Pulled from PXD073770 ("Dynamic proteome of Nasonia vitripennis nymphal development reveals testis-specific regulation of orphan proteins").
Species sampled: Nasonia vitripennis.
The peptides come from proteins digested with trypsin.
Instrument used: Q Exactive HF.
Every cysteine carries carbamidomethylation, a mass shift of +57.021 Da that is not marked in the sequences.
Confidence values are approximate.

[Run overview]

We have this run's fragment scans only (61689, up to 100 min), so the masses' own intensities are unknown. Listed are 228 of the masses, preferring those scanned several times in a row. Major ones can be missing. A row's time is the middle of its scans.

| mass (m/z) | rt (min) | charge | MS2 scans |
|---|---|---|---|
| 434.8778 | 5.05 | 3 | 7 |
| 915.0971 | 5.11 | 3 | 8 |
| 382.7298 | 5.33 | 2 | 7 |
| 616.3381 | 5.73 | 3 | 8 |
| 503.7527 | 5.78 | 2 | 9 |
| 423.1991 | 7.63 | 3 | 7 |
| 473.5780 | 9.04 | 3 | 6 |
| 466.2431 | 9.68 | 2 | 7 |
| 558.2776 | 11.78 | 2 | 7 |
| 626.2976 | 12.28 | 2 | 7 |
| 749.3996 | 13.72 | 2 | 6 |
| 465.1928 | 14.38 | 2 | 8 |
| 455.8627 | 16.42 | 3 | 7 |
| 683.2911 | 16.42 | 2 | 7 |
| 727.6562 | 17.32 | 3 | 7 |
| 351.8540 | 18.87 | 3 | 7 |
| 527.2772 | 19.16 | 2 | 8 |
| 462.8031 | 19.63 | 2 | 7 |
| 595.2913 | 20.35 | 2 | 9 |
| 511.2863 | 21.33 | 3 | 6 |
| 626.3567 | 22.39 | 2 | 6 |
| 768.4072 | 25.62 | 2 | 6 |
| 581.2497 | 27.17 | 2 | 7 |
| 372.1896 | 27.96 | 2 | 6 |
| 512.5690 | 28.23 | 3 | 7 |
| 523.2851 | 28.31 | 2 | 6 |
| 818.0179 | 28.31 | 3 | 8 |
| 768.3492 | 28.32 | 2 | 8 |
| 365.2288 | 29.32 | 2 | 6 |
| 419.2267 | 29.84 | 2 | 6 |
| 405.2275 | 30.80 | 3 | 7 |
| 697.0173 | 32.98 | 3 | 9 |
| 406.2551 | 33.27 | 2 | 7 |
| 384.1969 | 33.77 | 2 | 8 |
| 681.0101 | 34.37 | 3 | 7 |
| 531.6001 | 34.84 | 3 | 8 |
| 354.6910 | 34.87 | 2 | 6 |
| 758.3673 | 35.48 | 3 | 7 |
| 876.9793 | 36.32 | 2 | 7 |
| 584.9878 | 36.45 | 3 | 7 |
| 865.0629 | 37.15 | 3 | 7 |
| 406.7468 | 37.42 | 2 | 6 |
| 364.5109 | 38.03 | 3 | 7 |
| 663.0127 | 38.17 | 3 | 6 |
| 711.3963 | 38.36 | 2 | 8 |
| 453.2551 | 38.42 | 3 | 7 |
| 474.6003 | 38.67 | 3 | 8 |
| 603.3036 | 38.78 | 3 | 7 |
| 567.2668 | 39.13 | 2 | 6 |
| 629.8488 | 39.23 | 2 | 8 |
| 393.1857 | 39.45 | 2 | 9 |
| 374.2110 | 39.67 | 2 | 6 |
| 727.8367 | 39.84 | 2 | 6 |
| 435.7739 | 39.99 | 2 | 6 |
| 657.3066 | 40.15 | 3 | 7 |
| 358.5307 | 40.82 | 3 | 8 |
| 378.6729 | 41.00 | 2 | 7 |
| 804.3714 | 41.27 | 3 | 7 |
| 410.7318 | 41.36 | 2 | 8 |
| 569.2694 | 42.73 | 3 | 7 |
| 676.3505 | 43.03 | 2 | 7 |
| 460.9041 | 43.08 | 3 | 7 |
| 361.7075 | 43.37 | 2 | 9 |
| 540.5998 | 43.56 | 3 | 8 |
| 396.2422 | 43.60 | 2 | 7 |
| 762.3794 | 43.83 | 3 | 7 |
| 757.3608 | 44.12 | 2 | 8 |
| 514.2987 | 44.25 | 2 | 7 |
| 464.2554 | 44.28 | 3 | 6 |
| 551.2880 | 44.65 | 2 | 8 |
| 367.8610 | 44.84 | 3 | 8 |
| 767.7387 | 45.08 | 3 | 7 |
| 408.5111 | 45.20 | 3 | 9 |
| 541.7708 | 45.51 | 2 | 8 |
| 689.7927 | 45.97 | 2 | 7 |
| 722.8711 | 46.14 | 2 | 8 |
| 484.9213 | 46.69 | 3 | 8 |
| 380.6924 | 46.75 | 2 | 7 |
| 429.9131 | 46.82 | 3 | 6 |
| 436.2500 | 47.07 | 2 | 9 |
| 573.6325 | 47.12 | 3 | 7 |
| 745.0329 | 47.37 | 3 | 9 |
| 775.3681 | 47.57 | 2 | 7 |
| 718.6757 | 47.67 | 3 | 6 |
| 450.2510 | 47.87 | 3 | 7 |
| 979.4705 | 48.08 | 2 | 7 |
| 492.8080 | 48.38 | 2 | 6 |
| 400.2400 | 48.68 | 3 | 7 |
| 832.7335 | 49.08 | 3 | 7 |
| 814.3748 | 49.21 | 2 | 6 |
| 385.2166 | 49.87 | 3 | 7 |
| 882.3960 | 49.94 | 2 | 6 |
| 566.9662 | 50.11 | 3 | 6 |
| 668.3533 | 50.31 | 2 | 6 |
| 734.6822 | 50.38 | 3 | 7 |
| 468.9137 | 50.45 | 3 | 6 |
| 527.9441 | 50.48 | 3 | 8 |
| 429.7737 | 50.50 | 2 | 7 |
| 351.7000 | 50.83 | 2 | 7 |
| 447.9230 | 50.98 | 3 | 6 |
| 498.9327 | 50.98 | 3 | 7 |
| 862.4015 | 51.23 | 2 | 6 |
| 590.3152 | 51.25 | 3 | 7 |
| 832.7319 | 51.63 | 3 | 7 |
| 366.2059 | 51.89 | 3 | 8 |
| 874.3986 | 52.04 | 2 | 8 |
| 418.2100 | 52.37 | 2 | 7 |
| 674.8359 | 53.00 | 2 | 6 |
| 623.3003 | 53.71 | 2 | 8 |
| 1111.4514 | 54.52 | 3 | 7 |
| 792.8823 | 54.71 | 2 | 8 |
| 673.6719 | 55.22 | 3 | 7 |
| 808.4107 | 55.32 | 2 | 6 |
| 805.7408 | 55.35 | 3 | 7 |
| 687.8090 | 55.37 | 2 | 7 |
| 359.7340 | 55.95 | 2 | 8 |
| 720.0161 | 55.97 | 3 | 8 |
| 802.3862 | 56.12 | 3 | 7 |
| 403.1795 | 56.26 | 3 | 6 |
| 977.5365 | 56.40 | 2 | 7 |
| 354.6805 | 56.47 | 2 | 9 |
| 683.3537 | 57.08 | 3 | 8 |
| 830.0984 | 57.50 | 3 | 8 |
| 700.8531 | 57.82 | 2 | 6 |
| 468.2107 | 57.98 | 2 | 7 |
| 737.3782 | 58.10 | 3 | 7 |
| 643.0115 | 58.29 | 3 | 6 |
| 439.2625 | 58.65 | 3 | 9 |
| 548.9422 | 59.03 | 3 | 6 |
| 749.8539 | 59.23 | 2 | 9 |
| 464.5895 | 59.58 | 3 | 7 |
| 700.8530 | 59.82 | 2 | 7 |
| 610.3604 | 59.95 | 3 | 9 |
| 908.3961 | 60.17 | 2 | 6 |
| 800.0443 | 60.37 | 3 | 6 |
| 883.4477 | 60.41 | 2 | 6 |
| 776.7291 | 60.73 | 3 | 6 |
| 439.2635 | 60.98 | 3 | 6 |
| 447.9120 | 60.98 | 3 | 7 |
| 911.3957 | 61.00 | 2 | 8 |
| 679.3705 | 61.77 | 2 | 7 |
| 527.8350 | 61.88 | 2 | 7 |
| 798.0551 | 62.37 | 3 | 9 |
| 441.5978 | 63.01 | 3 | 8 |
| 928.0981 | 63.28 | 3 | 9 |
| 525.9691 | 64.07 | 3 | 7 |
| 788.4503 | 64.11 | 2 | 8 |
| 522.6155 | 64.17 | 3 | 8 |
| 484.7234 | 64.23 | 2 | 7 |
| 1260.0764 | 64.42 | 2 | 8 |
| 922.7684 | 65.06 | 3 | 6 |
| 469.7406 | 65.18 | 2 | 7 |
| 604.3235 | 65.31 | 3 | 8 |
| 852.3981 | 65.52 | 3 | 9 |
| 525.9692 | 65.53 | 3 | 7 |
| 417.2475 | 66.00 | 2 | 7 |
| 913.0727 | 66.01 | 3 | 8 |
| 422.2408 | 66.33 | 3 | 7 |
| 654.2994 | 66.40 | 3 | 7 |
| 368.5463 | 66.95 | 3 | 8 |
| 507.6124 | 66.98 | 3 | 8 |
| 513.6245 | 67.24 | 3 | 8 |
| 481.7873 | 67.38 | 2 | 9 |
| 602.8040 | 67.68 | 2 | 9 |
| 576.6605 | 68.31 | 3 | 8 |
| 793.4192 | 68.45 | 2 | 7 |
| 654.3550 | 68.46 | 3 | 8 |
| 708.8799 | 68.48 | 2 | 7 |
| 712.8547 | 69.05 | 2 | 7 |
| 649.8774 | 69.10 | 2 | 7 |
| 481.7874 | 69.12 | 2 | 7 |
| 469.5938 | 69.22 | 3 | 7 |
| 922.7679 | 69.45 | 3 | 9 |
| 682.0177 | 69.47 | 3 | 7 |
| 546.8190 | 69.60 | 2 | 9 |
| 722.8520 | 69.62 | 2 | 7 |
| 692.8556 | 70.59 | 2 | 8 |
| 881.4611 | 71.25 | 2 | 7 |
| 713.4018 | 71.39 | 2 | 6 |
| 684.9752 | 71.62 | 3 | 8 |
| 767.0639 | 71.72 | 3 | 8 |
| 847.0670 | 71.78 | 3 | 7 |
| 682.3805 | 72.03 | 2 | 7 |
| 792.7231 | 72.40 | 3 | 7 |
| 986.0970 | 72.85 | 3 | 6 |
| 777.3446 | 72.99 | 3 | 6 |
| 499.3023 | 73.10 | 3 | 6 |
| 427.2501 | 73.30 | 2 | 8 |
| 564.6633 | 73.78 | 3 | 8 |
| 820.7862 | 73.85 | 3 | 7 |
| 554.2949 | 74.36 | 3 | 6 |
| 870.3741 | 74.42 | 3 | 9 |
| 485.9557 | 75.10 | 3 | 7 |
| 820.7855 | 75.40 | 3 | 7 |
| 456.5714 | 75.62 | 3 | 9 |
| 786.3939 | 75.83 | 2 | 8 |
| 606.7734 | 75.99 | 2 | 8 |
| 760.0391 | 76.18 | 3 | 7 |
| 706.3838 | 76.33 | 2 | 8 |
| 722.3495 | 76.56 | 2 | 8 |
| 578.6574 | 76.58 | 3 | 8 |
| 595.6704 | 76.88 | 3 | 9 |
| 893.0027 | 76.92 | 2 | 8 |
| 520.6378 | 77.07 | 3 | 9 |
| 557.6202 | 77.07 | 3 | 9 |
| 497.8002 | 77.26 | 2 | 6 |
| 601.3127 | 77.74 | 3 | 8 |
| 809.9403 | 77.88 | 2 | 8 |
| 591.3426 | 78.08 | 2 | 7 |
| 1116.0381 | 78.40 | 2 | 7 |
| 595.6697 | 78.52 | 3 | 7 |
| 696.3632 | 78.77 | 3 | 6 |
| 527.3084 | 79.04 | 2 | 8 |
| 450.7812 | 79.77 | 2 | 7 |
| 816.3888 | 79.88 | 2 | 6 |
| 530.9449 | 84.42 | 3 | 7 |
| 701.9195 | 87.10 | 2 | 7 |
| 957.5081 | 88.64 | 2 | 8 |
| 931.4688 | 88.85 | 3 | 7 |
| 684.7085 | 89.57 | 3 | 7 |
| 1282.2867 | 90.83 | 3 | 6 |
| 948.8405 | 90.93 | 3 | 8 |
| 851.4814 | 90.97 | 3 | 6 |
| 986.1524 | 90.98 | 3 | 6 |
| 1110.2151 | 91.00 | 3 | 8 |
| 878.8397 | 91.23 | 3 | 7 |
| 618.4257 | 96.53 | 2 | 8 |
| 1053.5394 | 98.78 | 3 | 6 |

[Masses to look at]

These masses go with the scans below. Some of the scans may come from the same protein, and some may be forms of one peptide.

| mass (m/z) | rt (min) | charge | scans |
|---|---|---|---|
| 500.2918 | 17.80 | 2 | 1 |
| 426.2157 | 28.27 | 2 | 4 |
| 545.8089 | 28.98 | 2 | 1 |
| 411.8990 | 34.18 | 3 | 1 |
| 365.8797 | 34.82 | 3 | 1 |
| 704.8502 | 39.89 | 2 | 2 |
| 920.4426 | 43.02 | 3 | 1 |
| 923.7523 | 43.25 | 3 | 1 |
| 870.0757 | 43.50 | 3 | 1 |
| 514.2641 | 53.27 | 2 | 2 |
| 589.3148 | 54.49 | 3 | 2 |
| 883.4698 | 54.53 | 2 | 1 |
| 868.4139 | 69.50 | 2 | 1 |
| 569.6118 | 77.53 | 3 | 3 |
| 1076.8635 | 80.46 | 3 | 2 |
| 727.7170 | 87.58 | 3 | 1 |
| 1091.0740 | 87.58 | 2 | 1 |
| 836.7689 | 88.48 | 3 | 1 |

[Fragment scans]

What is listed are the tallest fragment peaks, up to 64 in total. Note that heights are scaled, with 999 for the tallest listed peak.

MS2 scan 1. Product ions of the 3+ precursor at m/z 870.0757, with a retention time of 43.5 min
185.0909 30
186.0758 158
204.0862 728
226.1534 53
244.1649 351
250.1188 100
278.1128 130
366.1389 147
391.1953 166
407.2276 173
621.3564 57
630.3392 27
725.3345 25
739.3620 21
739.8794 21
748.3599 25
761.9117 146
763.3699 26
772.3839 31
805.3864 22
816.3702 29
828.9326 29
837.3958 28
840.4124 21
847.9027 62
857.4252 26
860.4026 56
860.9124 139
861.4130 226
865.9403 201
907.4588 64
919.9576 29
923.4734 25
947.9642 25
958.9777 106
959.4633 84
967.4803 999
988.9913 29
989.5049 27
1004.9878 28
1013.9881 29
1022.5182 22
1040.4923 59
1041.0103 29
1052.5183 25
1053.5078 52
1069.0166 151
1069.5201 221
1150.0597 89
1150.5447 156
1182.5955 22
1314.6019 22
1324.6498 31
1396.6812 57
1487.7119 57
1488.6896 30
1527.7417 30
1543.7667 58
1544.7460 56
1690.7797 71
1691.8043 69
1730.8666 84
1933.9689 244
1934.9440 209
Possible sequences:
- NYIFSQKNDTIYPK plus an N-glycan near 876 Da; its composition is open, taking the precursor as the M+1 isotope peak | 0.90
Source protein: Uncharacterized protein (A0A7M7PWV4)
Interpreted peaks:
Y1 2+	967.4803
oxonium HexNAc	204.0862
y_2	244.1649
Y2 2+ 13C	1069.5201
Y0 2+	865.9403
y_3	407.2276
b_3	391.1953
oxonium HexNAc-H2O	186.0758
Y2 2+	1069.0166
oxonium HexHexNAc	366.1389
b_2	278.1128
a_2	250.1188
Y0	1730.8666
b_12	1487.7119
y_5	621.3564
y_2-H2O	226.1534
b_11	1324.6498

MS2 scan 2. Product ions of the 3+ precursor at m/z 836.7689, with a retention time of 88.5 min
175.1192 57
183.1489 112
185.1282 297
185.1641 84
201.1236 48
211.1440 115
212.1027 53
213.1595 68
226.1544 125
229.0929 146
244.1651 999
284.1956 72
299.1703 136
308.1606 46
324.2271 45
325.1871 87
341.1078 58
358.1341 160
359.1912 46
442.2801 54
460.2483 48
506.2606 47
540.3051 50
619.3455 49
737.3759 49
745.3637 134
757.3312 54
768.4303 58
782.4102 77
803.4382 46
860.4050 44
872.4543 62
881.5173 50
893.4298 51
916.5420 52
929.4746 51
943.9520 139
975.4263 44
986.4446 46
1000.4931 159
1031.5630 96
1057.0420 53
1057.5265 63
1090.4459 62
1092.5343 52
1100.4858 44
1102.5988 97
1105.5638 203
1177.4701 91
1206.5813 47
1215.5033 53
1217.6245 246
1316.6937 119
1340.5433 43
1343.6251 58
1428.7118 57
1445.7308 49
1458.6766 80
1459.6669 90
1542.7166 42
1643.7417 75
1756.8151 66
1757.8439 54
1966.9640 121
Possible sequences:
- LANPLLTDLVDHNYFYLFDPK | 0.99
Source protein: Pre-mRNA-processing-splicing factor 8 (A0A7M7PZM2)
Interpreted peaks:
y_2	244.1651
b_2	185.1282
y_18 2+	1105.5638
y_16 2+	1000.4931
y_15 2+	943.9520
b_3	299.1703
y_2-H2O	226.1544
int PL	211.1440
int PL-CO	183.1489
int NPL	325.1871
int LV-CO	185.1641
y_11	1458.6766
y_6	782.4102
int LV	213.1595
y_10	1343.6251
int NP	212.1027
y_17 2+	1057.0420
y_8	1092.5343
y_14 2+	893.4298
y_7	929.4746
int PLLTD	540.3051
y_5	619.3455
y_18 3+	737.3759
y_4	506.2606
y_9	1206.5813
y_3	359.1912
int PLL	324.2271
Likely co-fragmented peptide: NNEVDADLDLDLSIK, charge 2, m/z 837.41; its peaks: b_2 229.0929, b_3 358.1341, y_9 1031.5630, y_10 1102.5988, y_11 1217.6245, y_12 1316.6937, y_13 1445.7308

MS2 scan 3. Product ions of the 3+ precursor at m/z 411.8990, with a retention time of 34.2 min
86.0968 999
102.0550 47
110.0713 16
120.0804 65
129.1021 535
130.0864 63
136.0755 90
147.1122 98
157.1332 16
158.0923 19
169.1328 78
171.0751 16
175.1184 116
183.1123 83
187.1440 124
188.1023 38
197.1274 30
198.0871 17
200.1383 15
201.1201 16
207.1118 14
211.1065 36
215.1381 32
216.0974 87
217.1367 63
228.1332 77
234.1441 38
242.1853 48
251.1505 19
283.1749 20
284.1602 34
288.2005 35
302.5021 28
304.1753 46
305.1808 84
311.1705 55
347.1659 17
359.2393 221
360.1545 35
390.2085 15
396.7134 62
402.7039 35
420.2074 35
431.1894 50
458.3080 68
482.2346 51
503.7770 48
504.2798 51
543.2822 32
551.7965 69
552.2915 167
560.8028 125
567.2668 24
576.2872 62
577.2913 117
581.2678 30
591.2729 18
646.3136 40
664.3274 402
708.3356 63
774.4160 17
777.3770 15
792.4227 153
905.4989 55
Possible sequences:
- INTIKPFDASK | 0.99
Source protein: Uncharacterized protein (A0A7M7PWV4)
Interpreted peaks:
imm(L/I)	86.0968
y_1-H2O	129.1021
y_6	664.3274
y_10-NH3 2+	552.2915
y_7	792.4227
y_10 2+	560.8028
int TI-CO	187.1440
y_1	147.1122
int NT	216.0974
y_3	305.1808
b_2	228.1332
y_10-H2O 2+	551.7965
imm(F)	120.0804
y_1-NH3	130.0864
y_7 2+	396.7134
b_3-H2O	311.1705
y_8	905.4989
y_9 2+ 13C	504.2798
int PFDA	431.1894
int IK	242.1853
y_9 2+	503.7770
y_6-H2O	646.3136
y_2	234.1441
int NT-CO	188.1023
b_2-NH3	211.1065
int PFD	360.1545
y_4	420.2074
int TI	215.1381
int TI-H2O	197.1274
y_7-H2O	774.4160
int NT-H2O	198.0871
a_2	200.1383

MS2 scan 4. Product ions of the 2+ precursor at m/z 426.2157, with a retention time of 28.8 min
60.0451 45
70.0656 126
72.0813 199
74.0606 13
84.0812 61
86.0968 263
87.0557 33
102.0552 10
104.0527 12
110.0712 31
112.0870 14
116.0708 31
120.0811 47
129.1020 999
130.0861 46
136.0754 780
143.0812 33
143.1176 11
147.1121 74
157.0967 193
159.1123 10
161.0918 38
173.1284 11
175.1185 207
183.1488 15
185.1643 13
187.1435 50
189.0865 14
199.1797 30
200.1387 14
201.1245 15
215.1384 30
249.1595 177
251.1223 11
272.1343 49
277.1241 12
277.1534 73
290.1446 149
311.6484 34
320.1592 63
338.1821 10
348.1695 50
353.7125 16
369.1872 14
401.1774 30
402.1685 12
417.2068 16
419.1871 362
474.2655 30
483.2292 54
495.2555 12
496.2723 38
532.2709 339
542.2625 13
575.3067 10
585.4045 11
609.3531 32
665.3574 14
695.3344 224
Possible sequences:
- GVYLEDR | 0.99
Source protein: Uncharacterized protein (A0A7M7PWV4)
Interpreted peaks:
a_2	129.1020
imm(Y)	136.0754
y_3	419.1871
y_4	532.2709
imm(L/I)	86.0968
y_5	695.3344
y_1	175.1185
imm(V)	72.0813
b_2	157.0967
int YL-CO	249.1595
y_2	290.1446
int YL	277.1534
b_3	320.1592
y_5 2+	348.1695
y_2-H2O	272.1343
y_3-H2O	401.1774
precursor-H2O 2+	417.2068
imm(R-NH3)	112.0870
imm(E)	102.0552

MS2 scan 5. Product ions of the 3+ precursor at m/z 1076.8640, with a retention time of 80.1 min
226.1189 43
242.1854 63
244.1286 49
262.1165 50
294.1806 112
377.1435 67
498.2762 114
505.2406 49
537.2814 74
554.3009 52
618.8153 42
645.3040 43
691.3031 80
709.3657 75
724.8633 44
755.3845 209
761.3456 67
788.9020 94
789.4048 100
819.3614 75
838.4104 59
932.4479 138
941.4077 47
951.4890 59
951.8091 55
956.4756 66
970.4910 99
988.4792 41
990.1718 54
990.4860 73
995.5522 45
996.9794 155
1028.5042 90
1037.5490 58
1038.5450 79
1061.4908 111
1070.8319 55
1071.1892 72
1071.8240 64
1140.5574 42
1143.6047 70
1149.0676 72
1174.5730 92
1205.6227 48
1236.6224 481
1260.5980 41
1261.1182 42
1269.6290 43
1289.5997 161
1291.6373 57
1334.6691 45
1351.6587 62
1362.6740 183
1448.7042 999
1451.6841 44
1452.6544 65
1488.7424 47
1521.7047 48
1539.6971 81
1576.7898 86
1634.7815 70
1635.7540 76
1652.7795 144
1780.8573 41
Possible sequences:
- FNDKGEQIELDYSLKPDPTSIETAGWFK | 0.99
Source protein: Uncharacterized protein (A0A7M7PWV4)
Interpreted peaks:
y_13	1448.7042
y_11	1236.6224
y_24 2+	1362.6740
b_11	1289.5997
b_17 2+	996.9794
b_14	1652.7795
b_8	932.4479
y_2	294.1806
b_9	1061.4908
y_14 2+ 13C	789.4048
y_17 2+	970.4910
y_14 2+	788.9020
b_10	1174.5730
y_14	1576.7898
b_13	1539.6971
b_6	691.3031
b_14-NH3	1635.7540
b_7	819.3614
y_6	709.3657
y_4	537.2814
precursor-NH3 3+	1071.1892
y_20 2+	1149.0676
b_14-H2O	1634.7815
b_13-H2O 2+	761.3456
b_3	377.1435
b_12	1452.6544
int LK	242.1854
y_12	1351.6587
y_7	838.4104
y_8	951.4890
b_2	262.1165
b_4	505.2406
int DK	244.1286
y_21 2+	1205.6227
y_13 2+	724.8633
y_22 2+	1269.6290
b_11 2+	645.3040
y_11 2+	618.8153
y_20-NH3 2+	1140.5574
y_22-NH3 2+	1261.1182
b_15	1780.8573
b_22 2+	1260.5980

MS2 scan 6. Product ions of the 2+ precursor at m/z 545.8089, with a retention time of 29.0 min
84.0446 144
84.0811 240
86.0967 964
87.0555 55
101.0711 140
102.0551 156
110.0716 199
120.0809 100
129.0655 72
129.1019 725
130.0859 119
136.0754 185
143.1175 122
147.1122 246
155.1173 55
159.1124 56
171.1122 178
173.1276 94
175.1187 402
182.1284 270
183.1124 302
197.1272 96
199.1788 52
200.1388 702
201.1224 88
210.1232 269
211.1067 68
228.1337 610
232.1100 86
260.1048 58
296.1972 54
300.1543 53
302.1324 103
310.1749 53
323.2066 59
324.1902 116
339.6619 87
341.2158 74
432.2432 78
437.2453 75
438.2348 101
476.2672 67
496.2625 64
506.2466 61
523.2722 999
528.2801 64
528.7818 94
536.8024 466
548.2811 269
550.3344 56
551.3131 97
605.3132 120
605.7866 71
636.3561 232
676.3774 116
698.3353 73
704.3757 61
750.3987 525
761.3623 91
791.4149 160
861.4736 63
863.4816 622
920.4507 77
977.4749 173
Possible sequences:
- QVINLPNHR | 0.99
Source protein: Uncharacterized protein (A0A7M7PWV4)
Interpreted peaks:
y_4	523.2722
imm(L/I)	86.0967
a_2	200.1388
y_7	863.4816
b_2	228.1337
y_6	750.3987
precursor-H2O 2+	536.8024
y_1	175.1187
b_2-H2O	210.1232
y_5	636.3561
imm(H)	110.0716
imm(Q-NH3)	84.0446
a_1	101.0711
b_3-NH3	324.1902
b_4-NH3	438.2348
b_5-NH3	551.3131
y_7 2+	432.2432
b_4-H2O	437.2453
b_3	341.2158
b_2-NH3	211.1067
y_4-NH3	506.2466
b_3-H2O	323.2066
b_5-H2O	550.3344
imm(N)	87.0555
Likely co-fragmented peptide: LGESVETVEK, charge 2, m/z 545.78; its peaks: y_1 147.1122, b_2 171.1122, b_3 300.1543, y_4 476.2672, y_5 605.3132, y_6 704.3757, y_7 791.4149, y_8 920.4507, y_9 977.4749

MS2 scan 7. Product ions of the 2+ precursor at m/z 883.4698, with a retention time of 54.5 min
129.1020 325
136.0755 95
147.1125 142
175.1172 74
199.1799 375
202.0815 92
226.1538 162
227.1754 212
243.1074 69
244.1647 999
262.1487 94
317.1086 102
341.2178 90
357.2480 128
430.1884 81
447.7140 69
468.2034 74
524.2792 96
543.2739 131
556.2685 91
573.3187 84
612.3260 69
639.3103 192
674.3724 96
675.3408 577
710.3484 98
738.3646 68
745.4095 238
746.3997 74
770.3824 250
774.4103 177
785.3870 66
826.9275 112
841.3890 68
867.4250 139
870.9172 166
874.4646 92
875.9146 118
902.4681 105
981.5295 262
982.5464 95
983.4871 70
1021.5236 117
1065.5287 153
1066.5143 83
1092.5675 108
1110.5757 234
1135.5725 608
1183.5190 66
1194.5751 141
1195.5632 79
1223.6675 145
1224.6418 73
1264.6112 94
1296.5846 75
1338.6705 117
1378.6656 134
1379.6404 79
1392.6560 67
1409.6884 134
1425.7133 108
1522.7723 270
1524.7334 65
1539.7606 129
Possible sequences:
- LLNSDLEVHATSELPK | 0.99
Source protein: Uncharacterized protein (A0A7M7PWV4)
Interpreted peaks:
y_2	244.1647
a_2	199.1799
y_1-H2O	129.1020
b_14	1522.7723
y_9	981.5295
y_14 2+	770.3824
y_7	745.4095
y_10	1110.5757
b_2	227.1754
y_2-H2O	226.1538
y_11	1223.6675
y_1	147.1125
b_13	1409.6884
b_5	543.2739
y_14	1539.7606
y_3	357.2480
b_9	1021.5236
y_12	1338.6705
y_15 2+	826.9275
y_13	1425.7133
b_10	1092.5675
int NSD	317.1086
y_6	674.3724
int NS	202.0815
precursor-H2O 2+	874.4646
b_3	341.2178
y_5	573.3187
y_11 2+	612.3260
b_13-NH3	1392.6560
Likely co-fragmented peptide: TSAQNEPTNLADYVSR, charge 2, m/z 883.42; its peaks: y_1 175.1172, y_2 262.1487, y_4 524.2792, y_5 639.3103, y_6 710.3484, y_10 1135.5725, y_11 1264.6112

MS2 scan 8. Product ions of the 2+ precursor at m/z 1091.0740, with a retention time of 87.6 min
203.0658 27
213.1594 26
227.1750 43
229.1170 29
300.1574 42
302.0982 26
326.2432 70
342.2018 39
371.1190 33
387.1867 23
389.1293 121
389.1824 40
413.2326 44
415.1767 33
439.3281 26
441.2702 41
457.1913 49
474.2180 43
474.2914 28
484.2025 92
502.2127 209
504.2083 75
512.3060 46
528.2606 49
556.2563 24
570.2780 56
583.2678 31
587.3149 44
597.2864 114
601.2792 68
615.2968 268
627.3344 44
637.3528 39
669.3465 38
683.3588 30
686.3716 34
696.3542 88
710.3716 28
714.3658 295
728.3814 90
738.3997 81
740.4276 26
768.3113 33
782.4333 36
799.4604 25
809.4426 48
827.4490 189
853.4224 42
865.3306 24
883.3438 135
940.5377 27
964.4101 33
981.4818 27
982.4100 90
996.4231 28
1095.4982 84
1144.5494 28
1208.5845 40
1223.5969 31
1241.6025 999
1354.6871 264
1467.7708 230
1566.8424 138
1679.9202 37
Possible sequences:
- SDADLLVLIPYQDTYDVIK | 0.99
Source protein: Uncharacterized protein (A0A7M7PWV4)
Interpreted peaks:
y_10	1241.6025
b_7	714.3658
b_6	615.2968
y_11	1354.6871
y_12	1467.7708
b_5	502.2127
b_8	827.4490
y_13	1566.8424
b_4	389.1293
b_6-H2O	597.2864
b_5-H2O	484.2025
b_7-H2O	696.3542
y_6	738.3997
int PYQD	504.2083
int LLV	326.2432
b_8-H2O	809.4426
a_5	474.2180
int LL	227.1750
y_7	853.4224
int ADL	300.1574
int DLLV	441.2702
int PYQ	389.1824
int DLL	342.2018
y_5	637.3528
y_14	1679.9202
a_7	686.3716
b_4-H2O	371.1190
y_10-H2O	1223.5969
int DL	229.1170
y_9	1144.5494
y_4	474.2914
y_8	981.4818
b_9	940.5377
b_2	203.0658
int LLVL	439.3281
int DAD	302.0982
int LV	213.1594

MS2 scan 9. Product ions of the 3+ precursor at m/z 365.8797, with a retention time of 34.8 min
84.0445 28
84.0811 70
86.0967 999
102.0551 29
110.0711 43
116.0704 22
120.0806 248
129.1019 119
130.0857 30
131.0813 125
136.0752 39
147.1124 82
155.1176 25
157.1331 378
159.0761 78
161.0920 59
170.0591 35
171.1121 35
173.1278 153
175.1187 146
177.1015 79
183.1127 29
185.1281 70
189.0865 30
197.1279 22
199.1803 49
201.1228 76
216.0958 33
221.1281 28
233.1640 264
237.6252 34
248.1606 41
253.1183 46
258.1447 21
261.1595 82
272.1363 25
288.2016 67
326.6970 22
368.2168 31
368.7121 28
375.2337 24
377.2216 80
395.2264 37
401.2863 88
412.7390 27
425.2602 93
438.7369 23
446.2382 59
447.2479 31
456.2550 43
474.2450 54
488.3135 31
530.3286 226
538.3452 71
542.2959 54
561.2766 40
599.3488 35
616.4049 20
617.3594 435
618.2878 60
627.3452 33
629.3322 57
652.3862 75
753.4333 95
Possible sequences:
- AISATNLHLR | 0.99
Source protein: Pre-mRNA-processing-splicing factor 8 (A0A7M7PZM2)
Interpreted peaks:
imm(L/I)	86.0967
a_2	157.1331
int IS-CO	173.1278
y_1	175.1187
int SA-CO	131.0813
y_6	753.4333
y_3	425.2602
y_4-NH3 2+	261.1595
y_6 2+	377.2216
int SA	159.0761
int IS	201.1228
y_5	652.3862
y_4	538.3452
b_2	185.1281
y_2	288.2016
y_8 2+	456.2550
imm(H)	110.0711
int TN	216.0958
y_6-H2O 2+	368.2168
y_8-H2O 2+	447.2479
int IS-H2O	183.1127
y_7 2+	412.7390
y_5 2+	326.6970

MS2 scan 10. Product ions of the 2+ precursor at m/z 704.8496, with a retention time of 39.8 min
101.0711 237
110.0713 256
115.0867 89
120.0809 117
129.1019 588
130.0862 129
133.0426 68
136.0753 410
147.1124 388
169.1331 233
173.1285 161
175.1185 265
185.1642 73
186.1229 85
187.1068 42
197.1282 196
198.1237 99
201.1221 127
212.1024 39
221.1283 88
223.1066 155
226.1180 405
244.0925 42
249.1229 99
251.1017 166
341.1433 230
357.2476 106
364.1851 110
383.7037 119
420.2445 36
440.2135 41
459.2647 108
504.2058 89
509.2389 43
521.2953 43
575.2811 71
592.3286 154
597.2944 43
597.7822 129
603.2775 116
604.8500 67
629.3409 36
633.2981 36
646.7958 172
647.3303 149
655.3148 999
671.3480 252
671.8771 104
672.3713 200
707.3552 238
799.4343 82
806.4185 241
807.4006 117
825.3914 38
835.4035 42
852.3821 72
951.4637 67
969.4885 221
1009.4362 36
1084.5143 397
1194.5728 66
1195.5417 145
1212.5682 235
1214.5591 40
Possible sequences:
- VPQDYVDATSSVK | 0.99
Source protein: Uncharacterized protein (A0A7M7PWV4)
Interpreted peaks:
y_12 2+	655.3148
y_1-H2O	129.1019
imm(Y)	136.0753
int PQ	226.1180
y_10	1084.5143
y_1	147.1124
y_8	806.4185
y_7	707.3552
imm(Q)	101.0711
y_11	1212.5682
a_2	169.1331
int PQD	341.1433
y_9	969.4885
b_2	197.1282
y_6	592.3286
y_11-NH3	1195.5417
y_1-NH3	130.0862
y_11-H2O 2+	597.7822
b_5	603.2775
int PQ-CO	198.1237
int PQDY	504.2058
a_5	575.2811
y_5	521.2953
int SV	187.1068
int QD	244.0925
b_4	440.2135
y_4	420.2445

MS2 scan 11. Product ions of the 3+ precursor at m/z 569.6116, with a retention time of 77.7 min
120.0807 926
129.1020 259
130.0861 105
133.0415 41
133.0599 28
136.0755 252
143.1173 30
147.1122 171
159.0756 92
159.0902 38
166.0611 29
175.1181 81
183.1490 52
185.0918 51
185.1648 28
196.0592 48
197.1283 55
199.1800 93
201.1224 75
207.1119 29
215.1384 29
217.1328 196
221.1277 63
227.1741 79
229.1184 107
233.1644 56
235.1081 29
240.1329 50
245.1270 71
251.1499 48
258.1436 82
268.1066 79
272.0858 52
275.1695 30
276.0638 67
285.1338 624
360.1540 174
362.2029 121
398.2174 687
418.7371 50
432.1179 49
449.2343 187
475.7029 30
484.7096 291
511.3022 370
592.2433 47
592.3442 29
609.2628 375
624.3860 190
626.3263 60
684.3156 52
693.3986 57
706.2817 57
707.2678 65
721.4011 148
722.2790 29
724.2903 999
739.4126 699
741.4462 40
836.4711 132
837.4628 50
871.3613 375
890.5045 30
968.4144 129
Possible sequences:
- FHIILDPFDCSSQK | 0.99
Source protein: Uncharacterized protein (A0A7M7PWV4)
Interpreted peaks:
y_6	724.2903
imm(F)	120.0807
b_6	739.4126
b_3	398.2174
b_2	285.1338
y_5	609.2628
y_7	871.3613
b_4	511.3022
y_8 2+	484.7096
y_1-H2O	129.1020
int PF-CO	217.1328
b_5	624.3860
y_4	449.2343
int DPF	360.1540
y_1	147.1122
b_6-H2O	721.4011
b_7	836.4711
y_8	968.4144
y_3	362.2029
int LD	229.1184
y_1-NH3	130.0861
int II-CO	199.1800
y_2-NH3	258.1436
int II	227.1741
int LD-CO	201.1224
int PF	245.1270
int DC	276.0638
y_6-NH3	707.2678
y_6-H2O	706.2817
b_7 2+	418.7371
int HI	251.1499
y_5-NH3	592.2433
imm(C(cam))	133.0415
y_8-H2O 2+	475.7029
y_2	275.1695

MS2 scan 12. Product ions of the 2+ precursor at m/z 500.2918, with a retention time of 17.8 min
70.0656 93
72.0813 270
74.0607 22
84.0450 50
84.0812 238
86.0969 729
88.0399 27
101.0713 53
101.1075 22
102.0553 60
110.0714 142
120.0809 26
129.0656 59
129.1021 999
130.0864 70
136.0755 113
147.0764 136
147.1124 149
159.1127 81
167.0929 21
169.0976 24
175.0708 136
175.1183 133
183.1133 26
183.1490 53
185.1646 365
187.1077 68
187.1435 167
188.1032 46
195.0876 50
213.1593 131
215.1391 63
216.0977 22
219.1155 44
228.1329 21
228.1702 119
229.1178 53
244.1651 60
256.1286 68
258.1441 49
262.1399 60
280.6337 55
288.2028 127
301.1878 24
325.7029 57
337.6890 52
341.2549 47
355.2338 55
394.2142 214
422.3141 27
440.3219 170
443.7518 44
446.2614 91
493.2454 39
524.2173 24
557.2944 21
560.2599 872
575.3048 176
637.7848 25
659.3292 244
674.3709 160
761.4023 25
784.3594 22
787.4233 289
Possible sequences:
- IVKVPCQR | 0.99
Source protein: Uncharacterized protein (A0A7M7PWV4)
Interpreted peaks:
y_4	560.2599
imm(L/I)	86.0969
a_2	185.1646
y_6	787.4233
imm(V)	72.0813
y_5	659.3292
imm(K-NH3)	84.0812
y_6 2+	394.2142
b_4	440.3219
y_1	175.1183
b_2	213.1593
int VK	228.1702
imm(P)	70.0656
y_4 2+	280.6337
imm(Q)	101.0713
imm(Q-NH3)	84.0450
b_3	341.2549
y_7 2+	443.7518
b_4-H2O	422.3141
imm(K)	101.1075

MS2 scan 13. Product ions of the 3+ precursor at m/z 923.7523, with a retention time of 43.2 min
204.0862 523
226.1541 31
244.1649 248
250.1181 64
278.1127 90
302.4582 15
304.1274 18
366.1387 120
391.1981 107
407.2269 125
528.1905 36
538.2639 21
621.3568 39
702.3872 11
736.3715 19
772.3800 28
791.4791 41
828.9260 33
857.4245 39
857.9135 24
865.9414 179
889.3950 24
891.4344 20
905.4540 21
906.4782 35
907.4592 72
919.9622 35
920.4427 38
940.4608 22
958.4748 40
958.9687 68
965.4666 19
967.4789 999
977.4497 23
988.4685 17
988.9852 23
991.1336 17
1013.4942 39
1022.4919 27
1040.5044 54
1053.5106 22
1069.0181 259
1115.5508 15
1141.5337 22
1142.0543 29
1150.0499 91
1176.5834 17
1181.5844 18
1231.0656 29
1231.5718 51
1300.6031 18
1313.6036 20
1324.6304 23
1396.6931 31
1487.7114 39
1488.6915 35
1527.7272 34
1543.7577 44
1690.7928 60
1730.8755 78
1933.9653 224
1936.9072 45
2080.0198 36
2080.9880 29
Possible sequences:
- NYIFSQKN[Glycan:HexNAc2Hex3Fuc1]DTIYPK | 0.90
Source protein: Uncharacterized protein (A0A7M7PWV4)
Interpreted peaks:
Y1 2+	967.4789
oxonium HexNAc	204.0862
Y2 2+	1069.0181
y_2	244.1649
Y0 2+	865.9414
y_3	407.2269
oxonium HexHexNAc	366.1387
b_3	391.1981
Y3 2+	1150.0499
b_2	278.1127
Y0	1730.8755
a_2	250.1181
Y1+Fuc 2+	1040.5044
Y4 2+ 13C	1231.5718
b_12	1487.7114
y_5	621.3568
oxonium Hex2HexNAc	528.1905
Y1+Fuc	2080.0198
y_2-H2O	226.1541
Y2+Fuc 2+	1142.0543
Y4 2+	1231.0656
b_4	538.2639
y_10-NH3	1176.5834

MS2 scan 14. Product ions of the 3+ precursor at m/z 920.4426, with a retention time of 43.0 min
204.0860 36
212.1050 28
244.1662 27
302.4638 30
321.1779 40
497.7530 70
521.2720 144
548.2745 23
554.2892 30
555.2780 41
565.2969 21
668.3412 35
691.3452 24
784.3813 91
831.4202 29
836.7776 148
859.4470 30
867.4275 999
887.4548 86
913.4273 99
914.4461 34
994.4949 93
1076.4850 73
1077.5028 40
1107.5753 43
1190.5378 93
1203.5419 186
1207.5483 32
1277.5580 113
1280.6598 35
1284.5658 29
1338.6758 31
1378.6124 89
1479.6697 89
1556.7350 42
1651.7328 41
Possible sequences:
- TVNKHGDEIITATTSNYETQSFSSK at M+1 | 0.90
Source protein: Pre-mRNA-processing-splicing factor 8 (A0A7M7PZM2)
Interpreted peaks:
y_11	1277.5580
y_8	913.4273
b_9	994.4949
y_10	1190.5378
y_7	784.3813
y_13	1479.6697
y_12	1378.6124
y_9	1076.4850
b_9 2+	497.7530
b_10	1107.5753
y_15	1651.7328
y_5	555.2780
y_3	321.1779
precursor-NH3 3+	914.4461
b_10 2+	554.2892

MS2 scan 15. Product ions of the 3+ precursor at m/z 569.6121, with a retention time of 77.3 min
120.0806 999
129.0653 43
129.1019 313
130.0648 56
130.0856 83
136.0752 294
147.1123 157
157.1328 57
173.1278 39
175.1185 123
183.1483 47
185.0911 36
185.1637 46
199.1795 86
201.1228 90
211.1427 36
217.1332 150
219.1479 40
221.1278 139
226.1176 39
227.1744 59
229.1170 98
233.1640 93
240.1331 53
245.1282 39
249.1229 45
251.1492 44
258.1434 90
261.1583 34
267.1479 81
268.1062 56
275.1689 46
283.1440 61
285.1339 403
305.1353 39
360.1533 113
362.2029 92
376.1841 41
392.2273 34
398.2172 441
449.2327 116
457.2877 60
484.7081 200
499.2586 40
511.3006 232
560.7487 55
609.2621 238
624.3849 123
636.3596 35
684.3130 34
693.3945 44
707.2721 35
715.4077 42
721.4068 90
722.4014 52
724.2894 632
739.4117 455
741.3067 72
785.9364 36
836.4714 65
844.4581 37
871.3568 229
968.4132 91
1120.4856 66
Same precursor as scan 11 and at about the same time. The peaks in common include scan 11's y_2, y_3, y_4, y_5, y_6, y_7, y_8 and y_8 2+.
Possible sequences:
- FHIILDPFDCSSQK | 0.99
Source protein: Uncharacterized protein (A0A7M7PWV4)
Interpreted peaks:
imm(F)	120.0806
y_6	724.2894
b_6	739.4117
b_3	398.2172
b_2	285.1339
y_1-H2O	129.1019
y_5	609.2621
b_4	511.3006
y_7	871.3568
y_8 2+	484.7081
y_1	147.1123
int PF-CO	217.1332
b_5	624.3849
y_4	449.2327
int DPF	360.1533
int LD	229.1170
y_3	362.2029
y_8	968.4132
b_6-H2O	721.4068
int LD-CO	201.1228
y_2-NH3	258.1434
int II-CO	199.1795
y_1-NH3	130.0856
b_7	836.4714
int II	227.1744
y_2	275.1689
int HI	251.1492
y_5 2+	305.1353
int PF	245.1282

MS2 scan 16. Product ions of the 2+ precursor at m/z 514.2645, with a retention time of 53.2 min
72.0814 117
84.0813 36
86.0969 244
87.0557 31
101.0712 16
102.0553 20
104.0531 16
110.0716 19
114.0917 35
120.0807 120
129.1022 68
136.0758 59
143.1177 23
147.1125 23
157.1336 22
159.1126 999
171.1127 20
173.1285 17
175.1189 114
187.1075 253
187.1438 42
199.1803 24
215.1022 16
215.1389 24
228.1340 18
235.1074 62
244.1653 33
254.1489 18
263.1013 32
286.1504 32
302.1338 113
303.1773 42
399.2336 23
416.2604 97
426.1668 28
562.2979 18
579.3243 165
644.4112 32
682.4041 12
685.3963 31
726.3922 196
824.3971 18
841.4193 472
Possible sequences:
- SVDFYLQR | 0.99
Source protein: Uncharacterized protein (A0A7M7PWV4)
Interpreted peaks:
a_2	159.1126
y_6	841.4193
b_2	187.1075
imm(L/I)	86.0969
y_5	726.3922
y_4	579.3243
imm(F)	120.0807
imm(V)	72.0814
y_1	175.1189
b_3	302.1338
y_3	416.2604
int DF-CO	235.1074
imm(Y)	136.0758
y_2	303.1773
y_2-NH3	286.1504
int DF	263.1013
int DFY	426.1668
y_3-NH3	399.2336
y_6-NH3	824.3971
y_4-NH3	562.2979
imm(Q)	101.0712
int VD	215.1022

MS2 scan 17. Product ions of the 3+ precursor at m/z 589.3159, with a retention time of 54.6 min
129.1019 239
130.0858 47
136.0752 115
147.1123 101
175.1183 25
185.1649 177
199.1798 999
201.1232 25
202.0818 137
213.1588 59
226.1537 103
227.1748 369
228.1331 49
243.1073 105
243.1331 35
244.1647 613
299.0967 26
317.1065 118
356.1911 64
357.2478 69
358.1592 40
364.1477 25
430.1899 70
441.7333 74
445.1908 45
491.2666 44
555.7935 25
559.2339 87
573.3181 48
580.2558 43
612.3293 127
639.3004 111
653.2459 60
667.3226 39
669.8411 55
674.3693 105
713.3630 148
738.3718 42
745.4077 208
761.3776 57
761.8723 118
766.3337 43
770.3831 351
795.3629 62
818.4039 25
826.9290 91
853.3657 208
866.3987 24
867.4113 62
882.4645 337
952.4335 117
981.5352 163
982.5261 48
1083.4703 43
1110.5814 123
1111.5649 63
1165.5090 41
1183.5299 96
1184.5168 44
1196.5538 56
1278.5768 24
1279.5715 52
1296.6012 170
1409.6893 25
Same neutral mass as scan 7, at another charge and at about the same time. The peaks in common include that scan's y_5, y_6, y_7, y_9, y_10, y_11 2+, y_14 2+ and y_15 2+.
Possible sequences:
- LLNSDLEVHATSELPK | 0.99
Source protein: Uncharacterized protein (A0A7M7PWV4)
Interpreted peaks:
a_2	199.1798
y_2	244.1647
b_2	227.1748
y_14 2+	770.3831
y_8	882.4645
y_1-H2O	129.1019
y_7	745.4077
y_9	981.5352
y_13 2+	713.3630
int NS	202.0818
y_11 2+	612.3293
y_10	1110.5814
y_14-NH3 2+	761.8723
int NSD	317.1065
y_6	674.3693
y_2-H2O	226.1537
y_1	147.1123
y_15 2+	826.9290
y_8 2+	441.7333
int LNSD	430.1899
y_3	357.2478
y_14-H2O 2+	761.3776
y_12 2+	669.8411
int LN	228.1331
y_5	573.3181
y_1-NH3	130.0858
int SDLE	445.1908
y_9 2+	491.2666
int DLE	358.1592
int LE	243.1331
int NSD-H2O	299.0967
y_10 2+	555.7935
y_15-NH3 2+	818.4039
b_13	1409.6893

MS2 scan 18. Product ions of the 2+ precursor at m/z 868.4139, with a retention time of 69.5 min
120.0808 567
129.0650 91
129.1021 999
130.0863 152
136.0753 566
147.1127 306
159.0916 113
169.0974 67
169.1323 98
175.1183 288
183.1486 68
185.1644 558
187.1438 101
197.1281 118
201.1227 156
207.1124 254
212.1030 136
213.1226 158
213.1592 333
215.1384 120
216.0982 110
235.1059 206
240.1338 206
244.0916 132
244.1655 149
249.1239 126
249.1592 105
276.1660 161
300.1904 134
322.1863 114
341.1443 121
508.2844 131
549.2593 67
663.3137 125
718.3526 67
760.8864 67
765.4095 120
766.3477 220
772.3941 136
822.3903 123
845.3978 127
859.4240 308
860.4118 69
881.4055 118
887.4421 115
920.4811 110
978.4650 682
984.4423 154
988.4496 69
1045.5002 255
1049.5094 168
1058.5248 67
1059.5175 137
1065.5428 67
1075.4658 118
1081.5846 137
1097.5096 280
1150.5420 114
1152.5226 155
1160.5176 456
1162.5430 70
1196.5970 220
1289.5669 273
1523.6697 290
Possible sequences: unknown

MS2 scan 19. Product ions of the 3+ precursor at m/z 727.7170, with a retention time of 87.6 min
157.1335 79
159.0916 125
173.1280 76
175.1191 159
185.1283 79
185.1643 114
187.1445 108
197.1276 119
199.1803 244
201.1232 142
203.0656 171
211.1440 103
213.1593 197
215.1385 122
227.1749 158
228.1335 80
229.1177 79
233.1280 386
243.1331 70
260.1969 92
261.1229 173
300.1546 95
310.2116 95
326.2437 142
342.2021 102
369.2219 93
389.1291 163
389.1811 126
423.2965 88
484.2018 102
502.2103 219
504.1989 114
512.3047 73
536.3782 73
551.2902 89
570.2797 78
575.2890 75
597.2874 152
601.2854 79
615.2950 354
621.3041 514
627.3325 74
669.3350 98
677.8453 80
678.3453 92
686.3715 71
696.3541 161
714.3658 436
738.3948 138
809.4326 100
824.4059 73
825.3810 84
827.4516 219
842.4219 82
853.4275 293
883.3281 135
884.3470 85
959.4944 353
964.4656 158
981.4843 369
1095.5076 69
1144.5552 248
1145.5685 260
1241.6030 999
The same neutral mass as scan 8, at another charge and at about the same time. Shared peaks include scan 8's b_6, b_7, b_8, y_6, y_7, y_8, y_9 and y_10.
Possible sequences:
- SDADLLVLIPYQDTYDVIK | 0.99
Source protein: Uncharacterized protein (A0A7M7PWV4)
Interpreted peaks:
y_10	1241.6030
y_10 2+	621.3041
b_7	714.3658
int PY-CO	233.1280
y_8	981.4843
b_6	615.2950
y_7	853.4275
y_9 13C	1145.5685
y_9	1144.5552
int LL-CO	199.1803
b_5	502.2103
b_8	827.4516
int LV	213.1593
int PY	261.1229
b_2	203.0656
b_4	389.1291
b_7-H2O	696.3541
int LL	227.1749
y_8-NH3	964.4656
b_6-H2O	597.2874
int LLV	326.2437
int DL-CO	201.1232
y_6	738.3948
int PYQ	389.1811
int LV-CO	185.1643
int IP	211.1440
int DLL	342.2021
b_5-H2O	484.2018
b_8-H2O	809.4326
y_11-NH3 2+	669.3350
int ADL	300.1546
y_2	260.1969
y_11 2+ 13C	678.3453
int VLIP	423.2965
y_11 2+	677.8453
int DL	229.1177
a_7	686.3715

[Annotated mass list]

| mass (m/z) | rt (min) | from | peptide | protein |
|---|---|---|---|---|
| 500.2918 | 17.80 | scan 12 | IVKVPCQR | Uncharacterized protein (A0A7M7PWV4) |
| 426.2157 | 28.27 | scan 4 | GVYLEDR | Uncharacterized protein (A0A7M7PWV4) |
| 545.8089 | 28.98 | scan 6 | QVINLPNHR | Uncharacterized protein (A0A7M7PWV4) |
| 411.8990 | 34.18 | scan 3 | INTIKPFDASK | Uncharacterized protein (A0A7M7PWV4) |
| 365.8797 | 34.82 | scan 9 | AISATNLHLR | Pre-mRNA-processing-splicing factor 8 (A0A7M7PZM2) |
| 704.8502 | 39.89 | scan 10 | VPQDYVDATSSVK | Uncharacterized protein (A0A7M7PWV4) |
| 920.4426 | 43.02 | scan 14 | TVNKHGDEIITATTSNYETQSFSSK at M+1 | Pre-mRNA-processing-splicing factor 8 (A0A7M7PZM2) |
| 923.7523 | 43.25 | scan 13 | NYIFSQKN[Glycan:HexNAc2Hex3Fuc1]DTIYPK | Uncharacterized protein (A0A7M7PWV4) |
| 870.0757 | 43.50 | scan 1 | NYIFSQKNDTIYPK with an N-glycan of about 876 Da, composition not settled, taking the precursor as the M+1 isotope peak | Uncharacterized protein (A0A7M7PWV4) |
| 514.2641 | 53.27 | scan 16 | SVDFYLQR | Uncharacterized protein (A0A7M7PWV4) |
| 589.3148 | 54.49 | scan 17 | LLNSDLEVHATSELPK | Uncharacterized protein (A0A7M7PWV4) |
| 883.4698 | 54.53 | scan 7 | LLNSDLEVHATSELPK | Uncharacterized protein (A0A7M7PWV4) |
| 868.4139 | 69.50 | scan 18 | no label | - |
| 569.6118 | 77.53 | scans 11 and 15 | FHIILDPFDCSSQK | Uncharacterized protein (A0A7M7PWV4) |
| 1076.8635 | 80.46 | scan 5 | FNDKGEQIELDYSLKPDPTSIETAGWFK | Uncharacterized protein (A0A7M7PWV4) |
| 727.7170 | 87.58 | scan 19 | SDADLLVLIPYQDTYDVIK | Uncharacterized protein (A0A7M7PWV4) |
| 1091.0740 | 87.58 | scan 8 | SDADLLVLIPYQDTYDVIK | Uncharacterized protein (A0A7M7PWV4) |
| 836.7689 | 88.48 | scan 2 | LANPLLTDLVDHNYFYLFDPK | Pre-mRNA-processing-splicing factor 8 (A0A7M7PZM2) |

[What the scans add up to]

- Scans 1, 3, 4, 5, 6, 7, 8, 10, 11, 12, 13, 15, 16, 17 and 19: 11 peptides of Uncharacterized protein (A0A7M7PWV4). These scans cover residues 22-34, 123-177, 182-209, 214-224, 281-296, 302-317 and 335-342 of its 403 residues.
- Scans 2, 9 and 14: 3 peptides of Pre-mRNA-processing-splicing factor 8 (A0A7M7PZM2). These scans cover residues 286-306, 2091-2115 and 2122-2131 of its 2380 residues.